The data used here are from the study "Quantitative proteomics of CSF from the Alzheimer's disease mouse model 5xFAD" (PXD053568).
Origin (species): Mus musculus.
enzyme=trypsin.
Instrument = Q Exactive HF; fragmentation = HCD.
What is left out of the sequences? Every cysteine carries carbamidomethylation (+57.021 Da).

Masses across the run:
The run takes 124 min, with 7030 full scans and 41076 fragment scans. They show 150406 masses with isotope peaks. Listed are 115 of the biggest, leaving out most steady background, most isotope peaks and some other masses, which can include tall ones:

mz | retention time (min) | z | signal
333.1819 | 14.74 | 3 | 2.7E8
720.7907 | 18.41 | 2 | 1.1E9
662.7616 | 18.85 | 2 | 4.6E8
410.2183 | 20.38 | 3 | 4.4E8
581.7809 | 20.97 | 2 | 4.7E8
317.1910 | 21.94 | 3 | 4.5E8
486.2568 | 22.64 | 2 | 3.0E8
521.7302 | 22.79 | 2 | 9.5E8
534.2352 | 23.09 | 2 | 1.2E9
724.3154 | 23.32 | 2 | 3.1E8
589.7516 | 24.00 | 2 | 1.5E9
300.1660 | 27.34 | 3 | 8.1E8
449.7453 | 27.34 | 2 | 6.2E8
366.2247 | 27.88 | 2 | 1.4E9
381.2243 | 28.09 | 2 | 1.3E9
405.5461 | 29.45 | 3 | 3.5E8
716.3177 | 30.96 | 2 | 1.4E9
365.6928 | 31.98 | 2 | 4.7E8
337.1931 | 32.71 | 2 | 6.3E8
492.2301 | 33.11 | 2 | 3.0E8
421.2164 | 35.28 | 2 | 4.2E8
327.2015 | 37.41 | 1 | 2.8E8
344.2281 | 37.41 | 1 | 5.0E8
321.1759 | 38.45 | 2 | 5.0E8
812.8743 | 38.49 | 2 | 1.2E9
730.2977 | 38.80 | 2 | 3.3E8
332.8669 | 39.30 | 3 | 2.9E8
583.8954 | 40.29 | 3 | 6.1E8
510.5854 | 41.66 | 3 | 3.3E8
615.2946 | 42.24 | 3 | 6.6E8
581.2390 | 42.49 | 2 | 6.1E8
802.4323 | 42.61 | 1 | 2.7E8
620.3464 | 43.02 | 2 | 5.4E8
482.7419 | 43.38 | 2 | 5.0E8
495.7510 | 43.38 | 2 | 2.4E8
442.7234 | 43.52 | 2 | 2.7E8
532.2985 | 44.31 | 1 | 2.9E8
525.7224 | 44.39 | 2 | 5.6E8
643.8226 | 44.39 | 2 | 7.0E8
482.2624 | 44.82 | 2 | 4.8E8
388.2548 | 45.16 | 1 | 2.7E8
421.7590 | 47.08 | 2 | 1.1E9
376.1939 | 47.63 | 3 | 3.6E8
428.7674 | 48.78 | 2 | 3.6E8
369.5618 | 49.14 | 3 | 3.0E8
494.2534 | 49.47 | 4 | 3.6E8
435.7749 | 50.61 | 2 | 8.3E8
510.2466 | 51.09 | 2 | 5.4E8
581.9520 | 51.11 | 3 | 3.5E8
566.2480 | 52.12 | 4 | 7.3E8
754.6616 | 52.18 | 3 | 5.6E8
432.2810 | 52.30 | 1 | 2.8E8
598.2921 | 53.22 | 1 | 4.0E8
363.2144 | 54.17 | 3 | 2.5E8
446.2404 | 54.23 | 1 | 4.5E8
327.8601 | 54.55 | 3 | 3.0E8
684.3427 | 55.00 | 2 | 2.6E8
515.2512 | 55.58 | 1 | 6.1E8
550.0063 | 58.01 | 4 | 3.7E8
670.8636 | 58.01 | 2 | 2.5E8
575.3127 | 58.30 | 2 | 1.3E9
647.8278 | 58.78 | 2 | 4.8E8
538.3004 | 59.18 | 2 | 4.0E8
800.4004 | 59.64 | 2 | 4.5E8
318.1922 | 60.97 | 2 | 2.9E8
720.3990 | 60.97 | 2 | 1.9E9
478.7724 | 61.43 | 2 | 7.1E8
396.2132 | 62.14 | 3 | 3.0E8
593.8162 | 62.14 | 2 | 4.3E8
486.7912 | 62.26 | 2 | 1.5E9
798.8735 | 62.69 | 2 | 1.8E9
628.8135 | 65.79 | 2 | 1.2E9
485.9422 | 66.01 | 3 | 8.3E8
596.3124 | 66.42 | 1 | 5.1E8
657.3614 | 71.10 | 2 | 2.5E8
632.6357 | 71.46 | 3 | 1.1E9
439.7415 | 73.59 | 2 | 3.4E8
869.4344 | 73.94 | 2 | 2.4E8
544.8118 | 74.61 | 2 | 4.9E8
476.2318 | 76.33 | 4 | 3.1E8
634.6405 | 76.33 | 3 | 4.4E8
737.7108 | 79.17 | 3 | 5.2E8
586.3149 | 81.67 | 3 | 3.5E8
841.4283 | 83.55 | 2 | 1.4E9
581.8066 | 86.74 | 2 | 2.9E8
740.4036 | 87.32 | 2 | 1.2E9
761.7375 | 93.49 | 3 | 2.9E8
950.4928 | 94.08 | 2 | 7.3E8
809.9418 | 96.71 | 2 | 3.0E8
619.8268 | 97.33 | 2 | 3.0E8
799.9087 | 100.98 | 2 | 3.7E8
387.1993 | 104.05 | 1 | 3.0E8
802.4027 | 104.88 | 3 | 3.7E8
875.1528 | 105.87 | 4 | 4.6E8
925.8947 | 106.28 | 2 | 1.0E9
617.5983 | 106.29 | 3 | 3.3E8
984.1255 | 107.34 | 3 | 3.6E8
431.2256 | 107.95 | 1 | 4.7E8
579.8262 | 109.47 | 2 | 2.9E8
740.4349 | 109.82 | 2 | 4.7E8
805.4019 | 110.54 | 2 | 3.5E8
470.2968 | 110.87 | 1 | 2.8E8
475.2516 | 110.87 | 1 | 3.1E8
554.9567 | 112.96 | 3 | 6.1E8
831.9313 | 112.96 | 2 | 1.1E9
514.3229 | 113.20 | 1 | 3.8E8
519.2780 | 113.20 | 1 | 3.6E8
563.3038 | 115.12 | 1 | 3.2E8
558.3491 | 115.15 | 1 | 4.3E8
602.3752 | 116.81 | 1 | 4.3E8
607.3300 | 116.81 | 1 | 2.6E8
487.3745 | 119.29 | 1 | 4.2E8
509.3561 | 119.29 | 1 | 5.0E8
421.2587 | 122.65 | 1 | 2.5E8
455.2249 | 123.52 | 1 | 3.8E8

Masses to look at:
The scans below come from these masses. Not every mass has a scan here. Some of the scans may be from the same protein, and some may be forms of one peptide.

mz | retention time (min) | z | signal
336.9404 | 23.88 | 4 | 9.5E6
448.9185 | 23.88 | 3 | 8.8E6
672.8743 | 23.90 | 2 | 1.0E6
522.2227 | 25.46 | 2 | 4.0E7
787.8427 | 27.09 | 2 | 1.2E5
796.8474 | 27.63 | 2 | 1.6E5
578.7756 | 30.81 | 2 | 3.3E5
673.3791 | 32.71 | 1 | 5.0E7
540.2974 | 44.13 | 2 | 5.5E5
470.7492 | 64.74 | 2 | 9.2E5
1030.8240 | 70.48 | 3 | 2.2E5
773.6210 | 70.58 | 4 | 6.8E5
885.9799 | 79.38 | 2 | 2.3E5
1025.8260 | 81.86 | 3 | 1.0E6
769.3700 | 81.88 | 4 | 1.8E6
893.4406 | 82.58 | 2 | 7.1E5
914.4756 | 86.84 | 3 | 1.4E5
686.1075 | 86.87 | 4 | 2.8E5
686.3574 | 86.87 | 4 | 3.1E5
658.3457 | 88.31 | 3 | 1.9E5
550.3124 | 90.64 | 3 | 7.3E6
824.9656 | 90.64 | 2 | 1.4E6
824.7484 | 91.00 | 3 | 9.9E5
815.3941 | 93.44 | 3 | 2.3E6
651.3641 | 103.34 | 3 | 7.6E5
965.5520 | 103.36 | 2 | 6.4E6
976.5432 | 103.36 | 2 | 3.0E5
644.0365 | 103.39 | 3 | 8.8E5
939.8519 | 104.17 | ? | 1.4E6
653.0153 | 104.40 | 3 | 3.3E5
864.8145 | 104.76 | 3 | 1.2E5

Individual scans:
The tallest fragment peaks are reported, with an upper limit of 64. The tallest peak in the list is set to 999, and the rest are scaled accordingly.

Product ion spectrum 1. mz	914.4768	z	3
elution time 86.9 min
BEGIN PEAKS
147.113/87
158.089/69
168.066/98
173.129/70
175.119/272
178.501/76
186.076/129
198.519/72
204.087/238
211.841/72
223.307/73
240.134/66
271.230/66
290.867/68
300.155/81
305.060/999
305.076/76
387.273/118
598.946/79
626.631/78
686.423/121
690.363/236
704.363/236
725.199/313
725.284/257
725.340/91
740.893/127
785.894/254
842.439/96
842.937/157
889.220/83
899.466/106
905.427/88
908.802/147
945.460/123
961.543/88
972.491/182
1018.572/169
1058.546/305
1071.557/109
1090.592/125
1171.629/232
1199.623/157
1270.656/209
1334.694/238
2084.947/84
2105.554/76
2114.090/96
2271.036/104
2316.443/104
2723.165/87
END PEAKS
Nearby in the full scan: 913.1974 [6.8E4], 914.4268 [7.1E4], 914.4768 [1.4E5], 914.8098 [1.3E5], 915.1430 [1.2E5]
First choice: LRCEQTLAVQAHYILNDEAVLER (probable, 90%)
Assignments:
mz,ion
1058.546,y9
175.119,y1
785.894,b13 2+
1334.694,y11
704.363,b12 2+
1171.629,y10
1270.656,b11
972.491,b8
1199.623,b10
842.937,b14 2+ 13C
908.802,parent-NH3 3+
945.460,y8
1071.557,b9
842.439,b14 2+
300.155,int(EAV)
158.089,y1-NH3

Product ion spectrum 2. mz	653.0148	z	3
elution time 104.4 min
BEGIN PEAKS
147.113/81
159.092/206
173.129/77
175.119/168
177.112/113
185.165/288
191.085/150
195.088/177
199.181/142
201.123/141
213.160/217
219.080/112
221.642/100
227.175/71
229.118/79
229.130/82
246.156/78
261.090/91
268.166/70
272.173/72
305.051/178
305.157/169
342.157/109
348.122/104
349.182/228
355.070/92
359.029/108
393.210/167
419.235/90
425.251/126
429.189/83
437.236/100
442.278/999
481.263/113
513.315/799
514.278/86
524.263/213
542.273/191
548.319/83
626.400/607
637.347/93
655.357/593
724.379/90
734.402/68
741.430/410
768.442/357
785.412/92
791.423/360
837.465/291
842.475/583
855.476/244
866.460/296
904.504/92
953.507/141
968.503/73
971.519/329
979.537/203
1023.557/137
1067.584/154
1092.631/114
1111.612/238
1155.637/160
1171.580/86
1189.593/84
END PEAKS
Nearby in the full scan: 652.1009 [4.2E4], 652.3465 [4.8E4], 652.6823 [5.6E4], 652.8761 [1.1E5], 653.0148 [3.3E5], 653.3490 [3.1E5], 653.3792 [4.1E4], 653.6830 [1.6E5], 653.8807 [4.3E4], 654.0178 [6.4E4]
First choice: GHFSILISMETDLAPVAR (confident, 99%)
Assignments:
mz,ion
442.278,y4
513.315,y5
626.400,y6
655.357,b6
842.475,y8
741.430,y7
768.442,b7
971.519,y9
837.465,b8-H2O
855.476,b8
524.263,b5-H2O
542.273,b5
195.088,b2
175.119,y1
191.085,int(SM-CO)
199.181,int(IL-CO)
201.123,int(SI)
953.507,y9-H2O
425.251,y4-NH3
219.080,int(SM)
342.157,b3
348.122,int(SME)
221.642,y4 2+
637.347,b6-H2O
261.090,int(ME)
419.235,b8-H2O 2+
514.278,a5
1171.580,y11-H2O
1189.593,y11
429.189,b4
229.130,y2-NH3
229.118,int(DL)
246.156,y2
173.129,int(SI-CO)
968.503,b9-H2O
227.175,int(IL)
268.166,int(APV)

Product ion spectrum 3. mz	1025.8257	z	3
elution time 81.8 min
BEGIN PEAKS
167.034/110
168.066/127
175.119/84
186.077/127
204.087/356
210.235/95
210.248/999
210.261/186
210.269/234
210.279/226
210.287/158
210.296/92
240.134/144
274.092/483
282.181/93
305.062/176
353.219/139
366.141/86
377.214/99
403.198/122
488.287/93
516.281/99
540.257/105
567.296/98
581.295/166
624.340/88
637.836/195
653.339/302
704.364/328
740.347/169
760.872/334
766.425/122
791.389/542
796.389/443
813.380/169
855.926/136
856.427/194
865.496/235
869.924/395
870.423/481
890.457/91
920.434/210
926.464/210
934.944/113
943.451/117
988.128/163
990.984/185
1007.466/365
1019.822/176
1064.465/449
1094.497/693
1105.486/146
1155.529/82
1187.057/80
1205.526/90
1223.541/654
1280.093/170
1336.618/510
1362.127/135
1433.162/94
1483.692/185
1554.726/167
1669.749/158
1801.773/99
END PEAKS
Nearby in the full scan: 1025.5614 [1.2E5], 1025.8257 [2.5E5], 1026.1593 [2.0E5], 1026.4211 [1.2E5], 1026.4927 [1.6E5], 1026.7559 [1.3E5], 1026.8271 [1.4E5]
First choice: IPAAYHLVSQGHMDAFLESSESPTETTR with an M+1 precursor (confident, 99%)
Assignments:
mz,ion
1094.497,y10
1223.541,y11
791.389,y7
1336.618,y12
870.423,b16 2+ 13C
796.389,b15 2+
869.924,b16 2+
1007.466,y9
760.872,b14 2+
704.364,y6
653.339,b6
865.496,b8
920.434,y8
926.464,b17 2+
637.836,b12 2+
990.984,b18 2+
1483.692,y13
1019.822,parent-NH3 3+
1280.093,y23 2+
1554.726,y14
1669.749,y15
1105.486,y20 2+
240.134,int(PAA)
353.219,b4
766.425,b7
403.198,int(PAAY)
540.257,int(PAAYH)
377.214,y3
516.281,b5
488.287,a5
282.181,b3
1205.526,y11-H2O
175.119,y1

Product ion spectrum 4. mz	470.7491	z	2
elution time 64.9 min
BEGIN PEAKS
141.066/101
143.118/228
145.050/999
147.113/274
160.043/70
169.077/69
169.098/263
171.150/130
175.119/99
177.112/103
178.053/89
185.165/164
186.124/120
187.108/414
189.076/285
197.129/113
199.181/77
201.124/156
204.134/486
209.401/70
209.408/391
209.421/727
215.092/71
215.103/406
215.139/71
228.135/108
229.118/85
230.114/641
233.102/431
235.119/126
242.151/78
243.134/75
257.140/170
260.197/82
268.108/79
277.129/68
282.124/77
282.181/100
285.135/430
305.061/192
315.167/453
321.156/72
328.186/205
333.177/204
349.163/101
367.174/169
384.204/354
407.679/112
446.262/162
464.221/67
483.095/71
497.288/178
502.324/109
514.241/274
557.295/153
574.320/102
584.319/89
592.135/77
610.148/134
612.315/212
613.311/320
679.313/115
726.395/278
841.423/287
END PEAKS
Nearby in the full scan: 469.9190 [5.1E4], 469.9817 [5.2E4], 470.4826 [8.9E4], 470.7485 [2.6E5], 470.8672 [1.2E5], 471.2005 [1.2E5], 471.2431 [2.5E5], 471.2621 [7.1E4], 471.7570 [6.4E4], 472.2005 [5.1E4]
First choice: VDLVFHPN (confident, 99%)
Assignments:
mz,ion
230.114,y2
187.108,a2
215.103,b2
384.204,int(VFH)
613.311,y5
841.423,y7
726.395,y6
514.241,y4
328.186,b3
497.288,int(LVFH)
367.174,y3
574.320,b5
349.163,y3-H2O

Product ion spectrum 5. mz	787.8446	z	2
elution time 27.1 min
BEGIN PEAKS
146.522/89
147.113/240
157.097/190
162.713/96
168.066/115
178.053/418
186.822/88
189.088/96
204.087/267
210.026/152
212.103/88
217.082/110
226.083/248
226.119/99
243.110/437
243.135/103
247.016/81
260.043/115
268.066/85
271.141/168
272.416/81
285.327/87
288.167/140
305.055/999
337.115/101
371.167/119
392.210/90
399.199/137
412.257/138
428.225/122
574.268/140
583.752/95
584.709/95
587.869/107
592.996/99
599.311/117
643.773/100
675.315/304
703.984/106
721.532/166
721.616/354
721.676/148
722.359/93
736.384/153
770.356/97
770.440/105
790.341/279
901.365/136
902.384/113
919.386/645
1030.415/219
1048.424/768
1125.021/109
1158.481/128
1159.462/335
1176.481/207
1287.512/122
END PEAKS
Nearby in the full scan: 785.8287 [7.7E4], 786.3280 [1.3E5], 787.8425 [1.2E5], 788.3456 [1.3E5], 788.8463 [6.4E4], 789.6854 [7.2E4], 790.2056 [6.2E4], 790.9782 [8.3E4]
First choice: GVNQQEEDTN[-17.0265]GCLK (likely, 70%) or none of these (unlikely, 30%)
Assignments:
mz,ion
1048.424,y9
919.386,y8
1159.462,y10-NH3
675.315,y6
790.341,y7
147.113,y1
1030.415,y9-H2O
1176.481,y10
157.097,b2
271.141,b3
574.268,y5
399.199,b4
901.365,y8-H2O
1158.481,y10-H2O
1287.512,y11-NH3
371.167,int(NQQ)
643.773,y11-H2O 2+

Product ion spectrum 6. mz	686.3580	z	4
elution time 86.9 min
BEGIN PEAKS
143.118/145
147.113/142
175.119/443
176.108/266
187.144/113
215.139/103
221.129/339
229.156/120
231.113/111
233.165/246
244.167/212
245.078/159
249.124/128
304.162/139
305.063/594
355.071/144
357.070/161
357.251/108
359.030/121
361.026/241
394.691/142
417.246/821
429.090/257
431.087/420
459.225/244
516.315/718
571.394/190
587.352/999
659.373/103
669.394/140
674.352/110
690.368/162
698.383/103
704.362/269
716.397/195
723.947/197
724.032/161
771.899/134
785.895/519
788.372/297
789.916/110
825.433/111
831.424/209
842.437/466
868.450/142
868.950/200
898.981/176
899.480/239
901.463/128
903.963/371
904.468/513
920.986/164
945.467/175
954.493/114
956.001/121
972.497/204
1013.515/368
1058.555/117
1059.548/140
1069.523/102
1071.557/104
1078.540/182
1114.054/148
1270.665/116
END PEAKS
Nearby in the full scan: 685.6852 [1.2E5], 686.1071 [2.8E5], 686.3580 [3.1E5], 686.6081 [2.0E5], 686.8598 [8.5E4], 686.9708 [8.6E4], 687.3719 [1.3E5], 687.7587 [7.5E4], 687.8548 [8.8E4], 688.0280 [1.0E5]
First choice: LRCEQTLAVQAHYILNDEAVLER with an M+1 precursor (confident, 99%)
Assignments:
mz,ion
587.352,y5
417.246,y3
516.315,y4
785.895,b13 2+
842.437,b14 2+
175.119,y1
1013.515,b17 2+
788.372,b6
704.362,b12 2+
899.480,b15 2+ 13C
831.424,y7
972.497,b8
716.397,y6
898.981,b15 2+
945.467,y8
920.986,y16 2+
245.078,int(DE)
394.691,b6 2+
304.162,y2
771.899,y13 2+
901.463,b7
956.001,b16 2+
1058.555,y9
1270.665,b11
954.493,b8-H2O
187.144,int(TL-CO)
1071.557,b9
215.139,int(TL)
698.383,y6-H2O
1069.523,b18-NH3 2+

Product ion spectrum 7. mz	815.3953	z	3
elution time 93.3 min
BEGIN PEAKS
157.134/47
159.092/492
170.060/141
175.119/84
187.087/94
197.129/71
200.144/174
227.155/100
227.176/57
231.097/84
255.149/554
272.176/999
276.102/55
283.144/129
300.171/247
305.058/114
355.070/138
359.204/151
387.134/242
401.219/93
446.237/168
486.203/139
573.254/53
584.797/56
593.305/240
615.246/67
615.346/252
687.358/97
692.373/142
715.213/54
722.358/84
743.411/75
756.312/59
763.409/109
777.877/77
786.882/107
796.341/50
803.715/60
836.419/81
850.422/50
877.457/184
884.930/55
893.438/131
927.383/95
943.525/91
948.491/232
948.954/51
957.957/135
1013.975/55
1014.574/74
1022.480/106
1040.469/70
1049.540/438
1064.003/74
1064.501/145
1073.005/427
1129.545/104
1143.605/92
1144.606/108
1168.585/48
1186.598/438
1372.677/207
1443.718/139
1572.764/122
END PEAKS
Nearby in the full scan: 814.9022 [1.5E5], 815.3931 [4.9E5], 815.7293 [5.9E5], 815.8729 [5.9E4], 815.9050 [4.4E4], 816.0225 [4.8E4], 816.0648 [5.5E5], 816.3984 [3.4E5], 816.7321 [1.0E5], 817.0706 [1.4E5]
First choice: WLTEENVEAWHTANAVFSPSR (confident, 99%)
Assignments:
mz,ion
272.176,a2
159.092,Imm-W
1049.540,y10
1186.598,y11
1073.005,y19 2+
300.171,b2
593.305,y5
948.491,y9
1372.677,y12
877.457,y8
446.237,y4
359.204,y3
1064.501,y19-NH3 2+
692.373,y6
1443.718,y13
957.957,y17 2+
893.438,y16 2+
1572.764,y14
763.409,y7
786.882,y14 2+
1022.480,y18 2+
1129.545,y20 2+
401.219,b3
231.097,int(TE)
722.358,y13 2+
175.119,y1
836.419,y15 2+
777.877,y14-H2O 2+
1064.003,y19-H2O 2+
584.797,y11-H2O 2+
1013.975,y18-NH3 2+
884.930,y16-NH3 2+
948.954,y17-H2O 2+
1168.585,y11-H2O

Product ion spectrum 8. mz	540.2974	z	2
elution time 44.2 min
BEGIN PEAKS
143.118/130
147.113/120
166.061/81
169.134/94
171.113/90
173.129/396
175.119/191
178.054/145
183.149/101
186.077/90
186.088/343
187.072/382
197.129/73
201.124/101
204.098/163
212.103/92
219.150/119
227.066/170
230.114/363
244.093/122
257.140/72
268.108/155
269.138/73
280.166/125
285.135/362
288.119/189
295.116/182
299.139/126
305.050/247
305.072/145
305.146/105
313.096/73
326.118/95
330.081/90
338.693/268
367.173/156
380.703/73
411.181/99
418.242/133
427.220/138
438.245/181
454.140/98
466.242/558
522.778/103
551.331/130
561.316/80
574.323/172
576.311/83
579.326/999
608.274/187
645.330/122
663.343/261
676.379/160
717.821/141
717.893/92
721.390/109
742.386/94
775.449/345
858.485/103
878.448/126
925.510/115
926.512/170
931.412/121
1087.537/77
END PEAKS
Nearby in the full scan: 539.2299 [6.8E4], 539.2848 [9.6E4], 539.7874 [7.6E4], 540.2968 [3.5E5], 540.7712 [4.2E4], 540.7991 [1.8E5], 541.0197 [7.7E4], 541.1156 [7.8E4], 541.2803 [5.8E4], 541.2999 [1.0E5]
First choice: AGTHVLPVTQG (confident, 99%)
Assignments:
mz,ion
579.326,b6
466.242,b5
187.072,y2-NH3
230.114,b3
775.449,b8
186.088,y2-H2O
338.693,b7 2+
288.119,y3-NH3
438.245,a5
204.098,y2
676.379,b7
367.173,b4
551.331,a6
305.146,y3
858.485,b9-H2O
212.103,b3-H2O
561.316,b6-H2O

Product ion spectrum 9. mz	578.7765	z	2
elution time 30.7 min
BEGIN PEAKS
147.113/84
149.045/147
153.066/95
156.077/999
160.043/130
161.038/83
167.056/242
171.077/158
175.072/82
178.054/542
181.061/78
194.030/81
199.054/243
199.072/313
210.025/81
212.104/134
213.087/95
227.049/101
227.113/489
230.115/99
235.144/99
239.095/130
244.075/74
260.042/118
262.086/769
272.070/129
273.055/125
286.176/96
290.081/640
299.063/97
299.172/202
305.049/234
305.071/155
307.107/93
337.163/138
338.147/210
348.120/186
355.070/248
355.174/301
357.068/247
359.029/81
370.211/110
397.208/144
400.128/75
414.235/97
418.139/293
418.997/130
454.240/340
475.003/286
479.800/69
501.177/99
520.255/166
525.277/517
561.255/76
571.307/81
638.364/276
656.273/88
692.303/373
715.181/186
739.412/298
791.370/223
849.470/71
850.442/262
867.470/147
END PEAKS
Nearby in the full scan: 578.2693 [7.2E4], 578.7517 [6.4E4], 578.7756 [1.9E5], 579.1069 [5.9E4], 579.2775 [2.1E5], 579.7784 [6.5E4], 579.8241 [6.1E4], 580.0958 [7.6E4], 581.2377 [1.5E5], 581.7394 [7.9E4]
First choice: CEQTLAVQAH (confident, 99%)
Assignments:
mz,ion
156.077,y1
262.086,a2
290.081,b2
525.277,y5
227.113,y2
454.240,y4
355.174,y3
739.412,y7
418.139,b3
638.364,y6
850.442,y8-NH3
338.147,y3-NH3
299.172,int(AVQ)
867.470,y8
337.163,y3-H2O
212.104,int(QT-H2O)
272.070,b2-H2O
370.211,y7 2+
501.177,b4-H2O
230.115,int(QT)
414.235,int(QTLA)
286.176,int(TLA)
400.128,b3-H2O

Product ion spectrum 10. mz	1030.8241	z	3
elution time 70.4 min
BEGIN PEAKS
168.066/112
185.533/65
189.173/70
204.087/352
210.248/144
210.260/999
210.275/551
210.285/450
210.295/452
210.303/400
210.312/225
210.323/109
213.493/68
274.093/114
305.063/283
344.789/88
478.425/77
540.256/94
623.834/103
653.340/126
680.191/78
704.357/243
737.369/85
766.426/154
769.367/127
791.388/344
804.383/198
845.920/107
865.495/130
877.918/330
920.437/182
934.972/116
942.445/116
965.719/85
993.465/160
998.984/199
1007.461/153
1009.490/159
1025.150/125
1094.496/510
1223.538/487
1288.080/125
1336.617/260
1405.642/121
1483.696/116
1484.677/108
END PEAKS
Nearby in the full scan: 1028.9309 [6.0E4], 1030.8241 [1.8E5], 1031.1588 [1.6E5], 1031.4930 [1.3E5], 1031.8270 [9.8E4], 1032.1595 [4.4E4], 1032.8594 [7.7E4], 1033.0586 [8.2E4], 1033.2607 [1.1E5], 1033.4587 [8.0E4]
First choice: IPAAYHLVSQGHM[+15.9949]DAFLESSESPTETTR (probable, 90%)
Assignments:
mz,ion
1094.496,y10
1223.538,y11
791.388,y7
877.918,b16 2+
1336.617,y12
704.357,y6
998.984,b18 2+
804.383,b15 2+
920.437,y8
1009.490,parent-CH4SO 3+
766.426,b7
1007.461,y9
865.495,b8
653.340,b6
1025.150,parent-NH3 3+
1288.080,y23 2+
1483.696,y13
540.256,int(PAAYH)

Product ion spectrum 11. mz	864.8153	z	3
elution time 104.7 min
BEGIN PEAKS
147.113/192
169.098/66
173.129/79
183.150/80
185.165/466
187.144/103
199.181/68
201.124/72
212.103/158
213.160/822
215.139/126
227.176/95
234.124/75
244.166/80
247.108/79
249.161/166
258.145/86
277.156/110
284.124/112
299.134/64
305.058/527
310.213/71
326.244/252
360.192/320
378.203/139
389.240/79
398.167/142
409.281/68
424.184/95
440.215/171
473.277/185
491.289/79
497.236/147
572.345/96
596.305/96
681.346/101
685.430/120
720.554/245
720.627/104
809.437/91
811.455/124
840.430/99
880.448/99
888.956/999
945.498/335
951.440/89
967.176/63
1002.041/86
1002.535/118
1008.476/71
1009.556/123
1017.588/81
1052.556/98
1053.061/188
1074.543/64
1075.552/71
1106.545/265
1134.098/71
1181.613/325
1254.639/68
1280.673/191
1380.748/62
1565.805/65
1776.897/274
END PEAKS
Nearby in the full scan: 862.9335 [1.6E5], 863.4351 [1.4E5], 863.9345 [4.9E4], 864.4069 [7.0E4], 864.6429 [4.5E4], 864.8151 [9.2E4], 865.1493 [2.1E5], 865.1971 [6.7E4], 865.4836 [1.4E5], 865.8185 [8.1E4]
First choice: LVLYTILPNGEVVGDTVKYEIEK (confident, 99%)
Assignments:
mz,ion
888.956,y16 2+
213.160,b2
185.165,a2
945.498,y17 2+
1181.613,y10
360.192,int(LYT-H2O)
1776.897,y16
326.244,b3
147.113,y1
1280.673,y11
1053.061,y19 2+ 13C
249.161,int(LY-CO)
212.103,int(PN)
497.236,int(PNGEV)
398.167,int(PNGE)
378.203,int(LYT)
215.139,int(TI)
1009.556,y8
685.430,b6-H2O
1002.535,y18 2+ 13C
277.156,int(LY)
187.144,int(TI-CO)
681.346,y5
840.430,y15 2+
880.448,y16-NH3 2+
1052.556,y19 2+
572.345,b5-H2O
596.305,int(PNGEVV)
227.176,int(IL)
809.437,y6
1002.041,y18 2+
258.145,y2-H2O
491.289,int(LYTI)
173.129,int(TV-CO)
389.240,y3
201.124,int(TV)
1134.098,y20 2+
199.181,int(IL-CO)
1565.805,y14

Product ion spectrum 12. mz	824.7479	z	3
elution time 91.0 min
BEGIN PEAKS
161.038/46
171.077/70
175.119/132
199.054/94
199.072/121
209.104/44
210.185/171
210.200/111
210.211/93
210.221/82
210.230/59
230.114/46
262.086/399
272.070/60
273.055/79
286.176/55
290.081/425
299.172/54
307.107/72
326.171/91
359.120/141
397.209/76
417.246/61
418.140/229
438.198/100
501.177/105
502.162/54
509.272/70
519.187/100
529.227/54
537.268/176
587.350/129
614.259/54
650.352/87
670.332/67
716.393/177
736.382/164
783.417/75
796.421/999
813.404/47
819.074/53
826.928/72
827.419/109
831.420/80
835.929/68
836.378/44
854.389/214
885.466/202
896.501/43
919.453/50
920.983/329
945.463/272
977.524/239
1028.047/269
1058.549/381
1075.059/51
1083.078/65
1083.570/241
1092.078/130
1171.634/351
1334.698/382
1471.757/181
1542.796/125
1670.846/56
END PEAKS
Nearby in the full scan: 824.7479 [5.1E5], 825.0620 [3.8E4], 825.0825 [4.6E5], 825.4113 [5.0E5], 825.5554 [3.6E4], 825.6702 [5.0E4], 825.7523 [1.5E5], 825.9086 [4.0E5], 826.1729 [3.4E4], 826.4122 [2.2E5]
Relative to scan 1, this peptide measures about 269.19 Da lighter. Recurring here: scan 1's y1, y8, y9, y10 and y11.
First choice: CEQTLAVQAHYILNDEAVLER (confident, 99%)
Assignments:
mz,ion
290.081,b2
262.086,a2
1334.698,y11
1058.549,y9
1171.634,y10
920.983,y16 2+
945.463,y8
1028.047,y18 2+
1083.570,y19-NH3 2+
977.524,y17 2+
418.140,b3
885.466,y15 2+
1471.757,y12
716.393,y6
736.382,y12 2+
359.120,int(NDE)
175.119,y1
1092.078,y19 2+
587.350,y5
1542.796,y13
827.419,y14-NH3 2+
501.177,b4-H2O
519.187,b4
831.420,y7
826.928,y14-H2O 2+
835.929,y14 2+
1083.078,y19-H2O 2+
417.246,y3
272.070,b2-H2O
1670.846,y14
286.176,int(TLA)
614.259,b5-H2O
299.172,int(AVQ)
502.162,b4-NH3
819.074,parent-NH3 3+
813.404,y7-H2O
230.114,int(QT)
209.104,int(AH)

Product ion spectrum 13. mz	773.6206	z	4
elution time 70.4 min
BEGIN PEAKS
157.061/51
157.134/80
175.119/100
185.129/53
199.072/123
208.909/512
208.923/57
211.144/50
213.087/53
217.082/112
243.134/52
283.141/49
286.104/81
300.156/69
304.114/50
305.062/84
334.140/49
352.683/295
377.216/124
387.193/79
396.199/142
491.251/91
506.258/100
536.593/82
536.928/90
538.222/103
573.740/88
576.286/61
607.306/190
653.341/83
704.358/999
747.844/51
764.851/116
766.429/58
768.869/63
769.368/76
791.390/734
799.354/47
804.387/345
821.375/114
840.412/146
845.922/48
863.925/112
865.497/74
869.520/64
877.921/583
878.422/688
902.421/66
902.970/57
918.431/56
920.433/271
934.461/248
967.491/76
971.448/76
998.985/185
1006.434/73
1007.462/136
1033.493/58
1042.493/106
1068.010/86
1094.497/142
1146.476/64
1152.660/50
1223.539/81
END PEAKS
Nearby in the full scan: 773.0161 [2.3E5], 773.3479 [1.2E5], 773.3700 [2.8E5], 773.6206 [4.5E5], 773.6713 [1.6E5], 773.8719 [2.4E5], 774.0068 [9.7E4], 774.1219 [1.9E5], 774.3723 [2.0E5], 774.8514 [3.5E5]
First choice: IPAAYHLVSQGHM[+15.9949]DAFLESSESPTETTR with an M+1 precursor (probable, 95%)
Assignments:
mz,ion
704.358,y6
791.390,y7
878.422,b16 2+ 13C
877.921,b16 2+
804.387,b15 2+
352.683,y6 2+
920.433,y8
934.461,b17 2+
607.306,y5
998.985,b18 2+
396.199,y7 2+
1094.497,y10
1007.462,y9
377.216,y3
199.072,int(ES-H2O)
217.082,int(ES)
1042.493,b19 2+
175.119,y1
506.258,y4
536.928,b15 3+ 13C
653.341,b6
536.593,b15 3+
286.104,int(ESS-H2O)
1223.539,y11
387.193,y7-H2O 2+
769.368,b14 2+ 13C
865.497,b8
902.421,y8-H2O
768.869,b14 2+
1033.493,b19-H2O 2+
766.429,b7
243.134,int(LE)
304.114,int(ESS)
211.144,b2
334.140,int(DAF)

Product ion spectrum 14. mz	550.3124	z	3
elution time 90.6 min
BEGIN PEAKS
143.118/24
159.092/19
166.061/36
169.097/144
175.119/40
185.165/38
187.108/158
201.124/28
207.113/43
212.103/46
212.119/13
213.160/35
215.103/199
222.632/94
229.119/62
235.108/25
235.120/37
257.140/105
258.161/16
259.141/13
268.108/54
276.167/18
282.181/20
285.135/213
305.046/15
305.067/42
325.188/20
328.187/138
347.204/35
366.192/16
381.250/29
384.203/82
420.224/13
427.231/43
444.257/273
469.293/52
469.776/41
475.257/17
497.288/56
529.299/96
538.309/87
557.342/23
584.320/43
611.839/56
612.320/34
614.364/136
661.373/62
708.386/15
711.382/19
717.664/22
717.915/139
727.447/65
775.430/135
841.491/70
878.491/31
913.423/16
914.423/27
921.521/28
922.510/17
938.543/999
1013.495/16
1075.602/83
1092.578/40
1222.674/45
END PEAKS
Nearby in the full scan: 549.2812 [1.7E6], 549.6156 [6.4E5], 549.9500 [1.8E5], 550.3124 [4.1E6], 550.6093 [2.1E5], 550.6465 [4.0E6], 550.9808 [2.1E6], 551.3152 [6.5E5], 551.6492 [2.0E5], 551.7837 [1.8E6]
Against scan 4, the neutral mass is about 708.43 Da heavier. The peaks in common include scan 4's b2 and b3. Moved by the same mass: scan 4's y2 to 938.543 (y9 here), y3 to 1075.602 (y10 here), y4 to 1222.674 (y11 here).
First choice: VDLVFHPNIGLPATR (confident, 99%)
Assignments:
mz,ion
938.543,y9
444.257,y4
285.135,int(FH)
215.103,b2
187.108,a2
169.097,int(PA)
717.915,y13 2+
328.187,b3
614.364,y6
775.430,y14 2+
257.140,int(FH-CO)
529.299,y10-H2O 2+
222.632,y4 2+
538.309,y10 2+
1075.602,y10
384.203,int(VFH)
841.491,y8
727.447,y7
661.373,y12 2+
229.119,int(DL)
611.839,y11 2+
497.288,int(LVFH)
212.103,int(PN)
1222.674,y11
427.231,y4-NH3
469.776,y9 2+
175.119,y1
1092.578,b10
185.165,int(LV-CO)
235.120,int(HP)
213.160,int(LV)
347.204,y3
381.250,int(IGLP)
201.124,int(DL-CO)
921.521,y9-NH3
557.342,y5
282.181,int(LPA)
325.188,int(PNI)
711.382,b6
276.167,y2
475.257,int(DLVF)
259.141,y2-NH3

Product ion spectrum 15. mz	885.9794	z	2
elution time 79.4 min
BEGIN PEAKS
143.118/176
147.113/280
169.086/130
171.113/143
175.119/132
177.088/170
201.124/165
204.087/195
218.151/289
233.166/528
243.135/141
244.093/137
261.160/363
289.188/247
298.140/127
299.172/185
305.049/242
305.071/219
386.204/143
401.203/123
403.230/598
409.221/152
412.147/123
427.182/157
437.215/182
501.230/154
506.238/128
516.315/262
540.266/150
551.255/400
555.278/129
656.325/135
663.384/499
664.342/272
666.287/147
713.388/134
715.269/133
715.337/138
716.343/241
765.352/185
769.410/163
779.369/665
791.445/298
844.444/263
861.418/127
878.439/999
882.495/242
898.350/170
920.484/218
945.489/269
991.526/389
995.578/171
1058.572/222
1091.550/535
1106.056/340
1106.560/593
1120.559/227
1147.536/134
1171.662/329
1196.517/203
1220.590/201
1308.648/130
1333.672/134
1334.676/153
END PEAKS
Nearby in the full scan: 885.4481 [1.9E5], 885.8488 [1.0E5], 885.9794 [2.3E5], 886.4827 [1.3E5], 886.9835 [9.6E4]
First choice: AVDQSVLLTKPEAELSA (probable, 90%)
Assignments:
mz,ion
1171.662,y11
945.489,y9
844.444,y8
716.343,y7
1058.572,y10
143.118,a2
177.088,y2
501.230,b5
171.113,b2
713.388,b7
401.203,y4-H2O

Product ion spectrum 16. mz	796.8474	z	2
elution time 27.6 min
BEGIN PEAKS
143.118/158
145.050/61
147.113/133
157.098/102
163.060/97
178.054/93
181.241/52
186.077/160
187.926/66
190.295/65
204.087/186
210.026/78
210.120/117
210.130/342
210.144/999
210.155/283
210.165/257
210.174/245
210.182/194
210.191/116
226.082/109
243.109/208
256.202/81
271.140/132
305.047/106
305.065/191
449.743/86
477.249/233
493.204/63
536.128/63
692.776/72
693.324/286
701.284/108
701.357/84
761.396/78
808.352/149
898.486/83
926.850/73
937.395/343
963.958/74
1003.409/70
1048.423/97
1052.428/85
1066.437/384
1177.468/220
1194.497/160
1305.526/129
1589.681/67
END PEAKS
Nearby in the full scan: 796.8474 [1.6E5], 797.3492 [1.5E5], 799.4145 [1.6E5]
First choice: GVNQQEEDTN[+0.9840]GCLK (confident, 98%)
Assignments:
mz,ion
1066.437,y9
937.395,y8
693.324,y6
477.249,y4
1177.468,y10-NH3
1194.497,y10
808.352,y7
147.113,y1
271.140,b3
1305.526,y11-NH3
157.098,b2
1048.423,y9-H2O

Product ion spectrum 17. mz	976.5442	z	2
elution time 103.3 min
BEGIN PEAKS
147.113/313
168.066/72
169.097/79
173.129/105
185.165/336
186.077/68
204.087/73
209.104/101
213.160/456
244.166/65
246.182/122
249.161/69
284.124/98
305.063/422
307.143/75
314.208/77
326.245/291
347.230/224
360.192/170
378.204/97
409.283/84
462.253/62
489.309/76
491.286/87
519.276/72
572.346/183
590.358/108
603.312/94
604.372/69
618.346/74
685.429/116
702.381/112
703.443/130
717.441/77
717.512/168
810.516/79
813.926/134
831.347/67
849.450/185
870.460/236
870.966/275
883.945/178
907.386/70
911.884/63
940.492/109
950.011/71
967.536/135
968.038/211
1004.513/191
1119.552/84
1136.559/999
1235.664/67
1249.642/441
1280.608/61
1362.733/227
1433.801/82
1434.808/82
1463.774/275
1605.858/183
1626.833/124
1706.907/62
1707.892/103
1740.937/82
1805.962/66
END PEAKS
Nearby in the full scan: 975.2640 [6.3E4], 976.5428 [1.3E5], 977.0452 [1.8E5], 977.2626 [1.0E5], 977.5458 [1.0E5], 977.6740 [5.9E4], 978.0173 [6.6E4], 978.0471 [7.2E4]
Against scan 11, the neutral mass is about 640.35 Da lighter. The peaks in common include scan 11's b2, b3 and y1. Shifted by that mass, divided by the ion's charge: scan 11's y16 to 1136.559 (y11 here), y20 2+ to 813.926 (y15 2+ here).
First choice: LVLYTILPNGEVVGDTVK plus a sodium ion in place of a proton (+21.982 Da), site not determined (probable, 90%)
Assignments:
mz,ion
1136.559,y11
213.160,b2
1249.642,y12
185.165,a2
147.113,y1
326.245,b3
870.966,y16 2+ 13C
1463.774,y14
870.460,y16 2+
1362.733,y13
347.230,y3
968.038,parent-NH3 2+
572.346,b5-H2O
1605.858,b15
360.192,int(LYT-H2O)
967.536,parent-H2O 2+
813.926,y15 2+
703.443,b6
1626.833,y15
246.182,y2
685.429,b6-H2O
590.358,b5
378.204,int(LYT)
491.286,int(LYTI)
1434.808,b13 13C
1433.801,b13
489.309,b4
618.346,y6
519.276,y5
1235.664,b11
1805.962,b17
1706.907,b16
462.253,y4

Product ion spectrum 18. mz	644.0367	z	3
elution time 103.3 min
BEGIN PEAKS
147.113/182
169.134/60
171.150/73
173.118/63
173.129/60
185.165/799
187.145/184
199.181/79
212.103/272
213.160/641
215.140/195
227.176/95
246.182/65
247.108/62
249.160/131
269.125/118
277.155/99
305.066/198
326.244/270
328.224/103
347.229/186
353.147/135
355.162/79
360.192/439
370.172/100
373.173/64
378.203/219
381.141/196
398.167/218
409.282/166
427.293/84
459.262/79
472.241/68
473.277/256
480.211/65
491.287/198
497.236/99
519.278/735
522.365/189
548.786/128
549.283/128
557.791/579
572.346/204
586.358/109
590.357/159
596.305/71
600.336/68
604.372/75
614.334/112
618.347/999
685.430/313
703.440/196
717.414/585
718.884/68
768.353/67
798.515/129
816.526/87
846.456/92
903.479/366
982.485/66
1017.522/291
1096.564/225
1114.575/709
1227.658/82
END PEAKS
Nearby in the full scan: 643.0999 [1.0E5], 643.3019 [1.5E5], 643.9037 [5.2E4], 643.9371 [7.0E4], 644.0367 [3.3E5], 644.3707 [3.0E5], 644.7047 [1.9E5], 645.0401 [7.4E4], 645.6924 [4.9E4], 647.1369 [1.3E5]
Against scan 17, this peptide measures about 21.99 Da lighter. Recurring here: that scan's b3, b5, b6, y1, y2, y3, y5 and y6. Moved by the same mass: that scan's y11 to 1114.575, y12 to 1227.658.
First choice: LVLYTILPNGEVVGDTVK (confident, 98%)
Assignments:
mz,ion
618.347,y6
185.165,a2
519.278,y5
1114.575,y11
213.160,b2
717.414,y7
557.791,y11 2+
360.192,int(LYT-H2O)
903.479,y9
685.430,b6-H2O
1017.522,y10
212.103,int(PN)
326.244,b3
1096.564,y11-H2O
378.203,int(LYT)
398.167,int(PNGE)
572.346,b5-H2O
491.287,int(LYTI)
703.440,b6
215.140,int(TI)
347.229,y3
187.145,int(TI-CO)
147.113,y1
590.357,b5
249.160,int(LY-CO)
798.515,b7-H2O
549.283,y11-NH3 2+
548.786,y11-H2O 2+
269.125,int(PNG)
614.334,y12 2+
328.224,int(TIL)
497.236,int(PNGEV)
277.155,int(LY)
227.176,int(IL)
846.456,y8
816.526,b7
1227.658,y12
199.181,int(IL-CO)
596.305,int(PNGEVV)
600.336,y6-H2O
246.182,y2
373.173,int(VGDT)

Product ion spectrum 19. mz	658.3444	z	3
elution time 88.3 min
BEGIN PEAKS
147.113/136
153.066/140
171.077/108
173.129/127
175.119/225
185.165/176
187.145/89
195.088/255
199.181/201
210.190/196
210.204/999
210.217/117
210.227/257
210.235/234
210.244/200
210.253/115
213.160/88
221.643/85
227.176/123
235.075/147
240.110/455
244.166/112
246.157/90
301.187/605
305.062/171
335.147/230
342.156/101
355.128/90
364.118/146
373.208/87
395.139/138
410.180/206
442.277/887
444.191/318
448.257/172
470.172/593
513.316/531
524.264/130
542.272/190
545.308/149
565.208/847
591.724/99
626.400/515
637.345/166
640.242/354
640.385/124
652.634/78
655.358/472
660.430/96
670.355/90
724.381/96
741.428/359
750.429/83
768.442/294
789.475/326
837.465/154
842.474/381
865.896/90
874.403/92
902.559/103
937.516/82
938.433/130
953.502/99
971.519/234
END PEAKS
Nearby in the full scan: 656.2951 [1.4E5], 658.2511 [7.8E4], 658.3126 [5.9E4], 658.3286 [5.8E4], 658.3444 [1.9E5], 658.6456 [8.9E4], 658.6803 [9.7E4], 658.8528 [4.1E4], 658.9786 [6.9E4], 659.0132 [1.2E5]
Against scan 2, this peptide measures about 15.99 Da heavier. The peaks in common include scan 2's y2, y4, y4 2+, y5, y6, y7, y8 and y9.
First choice: GHFSILISM[+15.9949]ETDLAPVAR (confident, 99%)
Assignments:
mz,ion
442.277,y4
513.316,y5
626.400,y6
655.358,b6
842.474,y8
741.428,y7
768.442,b7
195.088,b2
971.519,y9
175.119,y1
542.272,b5
637.345,b6-H2O
837.465,b8-H2O
364.118,int(SM[+15.9949]E)
524.264,b5-H2O
342.156,b3
953.502,y9-H2O
246.157,y2
221.643,y4 2+
750.429,b7-H2O

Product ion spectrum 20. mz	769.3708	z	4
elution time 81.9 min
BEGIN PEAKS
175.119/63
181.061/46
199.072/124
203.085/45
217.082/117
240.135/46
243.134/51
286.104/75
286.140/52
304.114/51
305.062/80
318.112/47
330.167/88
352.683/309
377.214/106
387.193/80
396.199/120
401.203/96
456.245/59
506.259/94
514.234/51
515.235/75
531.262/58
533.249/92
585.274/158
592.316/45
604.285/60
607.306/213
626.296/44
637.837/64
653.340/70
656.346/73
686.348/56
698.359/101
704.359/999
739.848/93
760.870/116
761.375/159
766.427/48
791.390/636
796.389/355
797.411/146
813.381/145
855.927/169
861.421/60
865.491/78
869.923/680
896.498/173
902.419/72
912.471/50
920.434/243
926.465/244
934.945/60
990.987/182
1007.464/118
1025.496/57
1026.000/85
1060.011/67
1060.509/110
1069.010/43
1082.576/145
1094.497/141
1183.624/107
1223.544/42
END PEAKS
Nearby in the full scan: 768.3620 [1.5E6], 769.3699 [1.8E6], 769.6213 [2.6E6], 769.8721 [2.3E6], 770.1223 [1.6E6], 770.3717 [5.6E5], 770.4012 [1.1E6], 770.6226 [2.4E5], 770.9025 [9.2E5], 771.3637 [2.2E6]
Relative to scan 10, this peptide measures about 16.00 Da lighter. Shared peaks include scan 10's b7, b8, y6, y7, y8, y9, y10 and y11. Moved by the same mass, divided by the ion's charge: that scan's b15 2+ to 796.389, b16 2+ to 869.923, b18 2+ to 990.987.
First choice: IPAAYHLVSQGHMDAFLESSESPTETTR (confident, 99%)
Assignments:
mz,ion
704.359,y6
869.923,b16 2+
791.390,y7
796.389,b15 2+
352.683,y6 2+
926.465,b17 2+
920.434,y8
607.306,y5
990.987,b18 2+
761.375,b14 2+ 13C
1094.497,y10
199.072,int(ES-H2O)
396.199,y7 2+
1007.464,y9
217.082,int(ES)
760.870,b14 2+
377.214,y3
506.259,y4
330.167,int(LES)
1026.000,b19-H2O 2+ 13C
387.193,y7-H2O 2+
865.491,b8
286.104,int(ESS-H2O)
902.419,y8-H2O
653.340,b6
637.837,b12 2+
175.119,y1
531.262,b15 3+
1025.496,b19-H2O 2+
686.348,y6-H2O
286.140,int(SPT)
304.114,int(ESS)
243.134,int(LE)
766.427,b7
318.112,int(MDA)
240.135,int(PAA)
1069.010,b20-H2O 2+
1223.544,y11

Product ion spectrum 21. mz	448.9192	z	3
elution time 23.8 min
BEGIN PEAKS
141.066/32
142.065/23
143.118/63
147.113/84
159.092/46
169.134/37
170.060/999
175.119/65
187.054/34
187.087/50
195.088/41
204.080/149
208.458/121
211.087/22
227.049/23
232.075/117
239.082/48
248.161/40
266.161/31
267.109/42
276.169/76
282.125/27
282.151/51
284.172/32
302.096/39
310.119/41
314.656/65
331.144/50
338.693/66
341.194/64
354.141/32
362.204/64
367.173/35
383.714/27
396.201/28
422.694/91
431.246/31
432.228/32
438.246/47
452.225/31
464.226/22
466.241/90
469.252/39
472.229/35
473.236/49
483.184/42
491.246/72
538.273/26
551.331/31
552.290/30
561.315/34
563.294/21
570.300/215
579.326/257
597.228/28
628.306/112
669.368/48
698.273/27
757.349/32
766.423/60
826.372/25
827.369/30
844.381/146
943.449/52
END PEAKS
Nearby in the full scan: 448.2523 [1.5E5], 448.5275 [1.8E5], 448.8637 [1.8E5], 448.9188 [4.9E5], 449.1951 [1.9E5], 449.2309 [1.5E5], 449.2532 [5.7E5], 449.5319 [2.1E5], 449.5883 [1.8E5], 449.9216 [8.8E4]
Against scan 8, this peptide measures about 265.16 Da heavier. Shared peaks include scan 8's b4, b5, b6 and b7 2+. Shifted by that mass: that scan's y2 to 469.252 (y4 here), y3 to 570.300 (y5 here).
First choice: AGTHVLPVTQGHK (confident, 99%)
Assignments:
mz,ion
579.326,b6
570.300,y5
466.241,b5
147.113,y1
338.693,b7 2+
341.194,y3
766.423,y7
669.368,y6
438.246,a5
469.252,y4
367.173,b4
561.315,b6-H2O
284.172,y2
452.225,y4-NH3
266.161,y2-H2O
551.331,a6
552.290,y5-H2O
383.714,y7 2+

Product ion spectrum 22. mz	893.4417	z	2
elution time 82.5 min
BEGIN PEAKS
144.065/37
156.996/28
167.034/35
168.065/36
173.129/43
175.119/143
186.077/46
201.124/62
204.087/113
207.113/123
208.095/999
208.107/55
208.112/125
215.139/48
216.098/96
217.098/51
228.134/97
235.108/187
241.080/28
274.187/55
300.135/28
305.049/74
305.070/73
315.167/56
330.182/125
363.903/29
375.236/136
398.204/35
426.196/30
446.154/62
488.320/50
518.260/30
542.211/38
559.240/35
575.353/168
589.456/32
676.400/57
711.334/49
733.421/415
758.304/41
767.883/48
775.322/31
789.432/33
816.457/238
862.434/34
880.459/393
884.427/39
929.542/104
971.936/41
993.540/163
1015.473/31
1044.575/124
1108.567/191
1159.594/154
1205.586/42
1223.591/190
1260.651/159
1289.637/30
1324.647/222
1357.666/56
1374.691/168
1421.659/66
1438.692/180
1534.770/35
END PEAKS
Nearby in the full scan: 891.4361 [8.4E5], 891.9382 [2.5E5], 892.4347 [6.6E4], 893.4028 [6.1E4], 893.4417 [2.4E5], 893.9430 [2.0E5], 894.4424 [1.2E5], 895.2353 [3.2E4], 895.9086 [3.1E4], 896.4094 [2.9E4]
First choice: FSINTDDIM[+15.9949]GTSLTVR (confident, 99%)
Assignments:
mz,ion
733.421,y7
880.459,y8
816.457,y8-CH4SO
1324.647,y12
1108.567,y10
1223.591,y11
235.108,b2
1438.692,y13
1374.691,y13-CH4SO
575.353,y5
993.540,y9
1260.651,y12-CH4SO
1159.594,y11-CH4SO
175.119,y1
375.236,y3
330.182,b3-H2O
1044.575,y10-CH4SO
207.113,a2
929.542,y9-CH4SO
228.134,int(IN)
216.098,int(NT)
1421.659,y13-NH3
446.154,int(NTDD)
201.124,int(SI)
676.400,y6
315.167,int(SIN)
274.187,y2
217.098,b2-H2O
488.320,y4
711.334,y13-NH3 2+
215.139,int(LT)
767.883,y14-NH3 2+
173.129,int(SI-CO)
1205.586,y11-H2O
884.427,parent-H2O 2+
775.322,b7-H2O

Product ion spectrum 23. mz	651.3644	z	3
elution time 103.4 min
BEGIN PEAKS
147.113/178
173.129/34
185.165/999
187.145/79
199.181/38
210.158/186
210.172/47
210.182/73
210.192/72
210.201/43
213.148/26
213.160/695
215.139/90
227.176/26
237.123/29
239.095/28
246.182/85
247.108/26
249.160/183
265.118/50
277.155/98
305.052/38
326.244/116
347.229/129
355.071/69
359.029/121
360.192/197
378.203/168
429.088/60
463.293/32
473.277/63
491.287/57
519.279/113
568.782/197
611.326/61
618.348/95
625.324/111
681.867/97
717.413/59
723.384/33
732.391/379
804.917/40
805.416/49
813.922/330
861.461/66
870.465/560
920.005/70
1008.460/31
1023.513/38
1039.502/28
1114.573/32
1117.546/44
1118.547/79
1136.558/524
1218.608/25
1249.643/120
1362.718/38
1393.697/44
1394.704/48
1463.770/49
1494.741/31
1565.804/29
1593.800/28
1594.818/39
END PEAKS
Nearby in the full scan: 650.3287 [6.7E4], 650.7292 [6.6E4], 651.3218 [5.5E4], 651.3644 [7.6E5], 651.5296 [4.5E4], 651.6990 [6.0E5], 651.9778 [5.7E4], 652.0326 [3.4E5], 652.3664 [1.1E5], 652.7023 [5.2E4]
The same neutral mass as scan 17, in a different charge state and at about the same time. Shared peaks include scan 17's y5, y6, y11, y12, y13, y14, y15 2+ and y16 2+.
First choice: LVLYTILPNGEVVGDTVK with a sodium ion in place of a proton (+21.982 Da); the site is not settled (probable, 90%)
Assignments:
mz,ion
185.165,a2
213.160,b2
870.465,y16 2+
1136.558,y11
732.391,y14 2+
813.922,y15 2+
360.192,int(LYT-H2O)
568.782,y11 2+
249.160,int(LY-CO)
147.113,y1
378.203,int(LYT)
347.229,y3
1249.643,y12
326.244,b3
519.279,y5
625.324,y12 2+
277.155,int(LY)
681.867,y13 2+
618.348,y6
215.139,int(TI)
246.182,y2
187.145,int(TI-CO)
1118.547,y11-H2O
920.005,y17 2+
861.461,y16-H2O 2+
717.413,y7
491.287,int(LYTI)
265.118,int(YT)
1463.770,y14
805.416,y15-NH3 2+
804.917,y15-H2O 2+
1362.718,y13
199.181,int(IL-CO)
723.384,y14-H2O 2+
237.123,int(YT-CO)
1039.502,y10
227.176,int(IL)
247.108,int(YT-H2O)

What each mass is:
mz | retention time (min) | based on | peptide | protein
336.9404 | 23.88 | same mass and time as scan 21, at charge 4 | AGTHVLPVTQGHK | A2m
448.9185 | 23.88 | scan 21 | AGTHVLPVTQGHK | A2m
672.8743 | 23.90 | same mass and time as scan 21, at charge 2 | AGTHVLPVTQGHK | A2m
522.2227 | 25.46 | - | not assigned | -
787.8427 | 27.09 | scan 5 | GVNQQEEDTN[-17.0265]GCLK (uncertain) | A2m, if the peptide is right
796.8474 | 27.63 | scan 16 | GVNQQEEDTN[+0.9840]GCLK | A2m
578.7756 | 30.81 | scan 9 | CEQTLAVQAH | A2m
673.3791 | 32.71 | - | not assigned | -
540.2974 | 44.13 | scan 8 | AGTHVLPVTQG | A2m
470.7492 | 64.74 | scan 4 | VDLVFHPN | A2m
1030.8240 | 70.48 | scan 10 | IPAAYHLVSQGHM[+15.9949]DAFLESSESPTETTR | A2m
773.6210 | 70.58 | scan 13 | IPAAYHLVSQGHM[+15.9949]DAFLESSESPTETTR with an M+1 precursor | A2m
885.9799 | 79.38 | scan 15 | AVDQSVLLTKPEAELSA | A2m
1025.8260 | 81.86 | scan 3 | IPAAYHLVSQGHMDAFLESSESPTETTR with an M+1 precursor | A2m
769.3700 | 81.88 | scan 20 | IPAAYHLVSQGHMDAFLESSESPTETTR | A2m
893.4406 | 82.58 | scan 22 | FSINTDDIM[+15.9949]GTSLTVR | A2m
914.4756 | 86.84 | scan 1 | LRCEQTLAVQAHYILNDEAVLER | A2m
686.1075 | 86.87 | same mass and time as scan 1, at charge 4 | LRCEQTLAVQAHYILNDEAVLER | A2m
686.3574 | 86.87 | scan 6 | LRCEQTLAVQAHYILNDEAVLER with an M+1 precursor | A2m
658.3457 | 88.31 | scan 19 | GHFSILISM[+15.9949]ETDLAPVAR | A2m
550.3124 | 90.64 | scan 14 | VDLVFHPNIGLPATR | A2m
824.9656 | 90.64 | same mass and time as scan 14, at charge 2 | VDLVFHPNIGLPATR | A2m
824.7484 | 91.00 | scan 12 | CEQTLAVQAHYILNDEAVLER | A2m
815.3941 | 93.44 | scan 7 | WLTEENVEAWHTANAVFSPSR | A2m
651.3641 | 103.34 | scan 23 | LVLYTILPNGEVVGDTVK + a sodium ion in place of a proton (+21.982 Da) (site open) | A2m
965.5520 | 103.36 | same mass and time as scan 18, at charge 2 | LVLYTILPNGEVVGDTVK | A2m
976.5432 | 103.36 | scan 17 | LVLYTILPNGEVVGDTVK with a sodium ion in place of a proton (+21.982 Da); the site is not settled | A2m
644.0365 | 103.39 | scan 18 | LVLYTILPNGEVVGDTVK | A2m
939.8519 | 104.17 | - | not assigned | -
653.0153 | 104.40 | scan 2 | GHFSILISMETDLAPVAR | A2m
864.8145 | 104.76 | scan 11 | LVLYTILPNGEVVGDTVKYEIEK | A2m

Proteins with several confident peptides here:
- Scans 1, 2, 3, 4, 6, 7, 8, 9, 10, 11, 12, 13, 14, 15, 16, 17, 18, 19, 20, 21, 22 and 23: 15 peptides of Alpha-2-macroglobulin-P (A2m, Q6GQT1). These scans cover residues 413-428, 442-462, 474-496, 514-526, 528-568, 574-588, 605-621, 639-652 and 705-732 of its 1474 residues. Scan 5 may belong here too.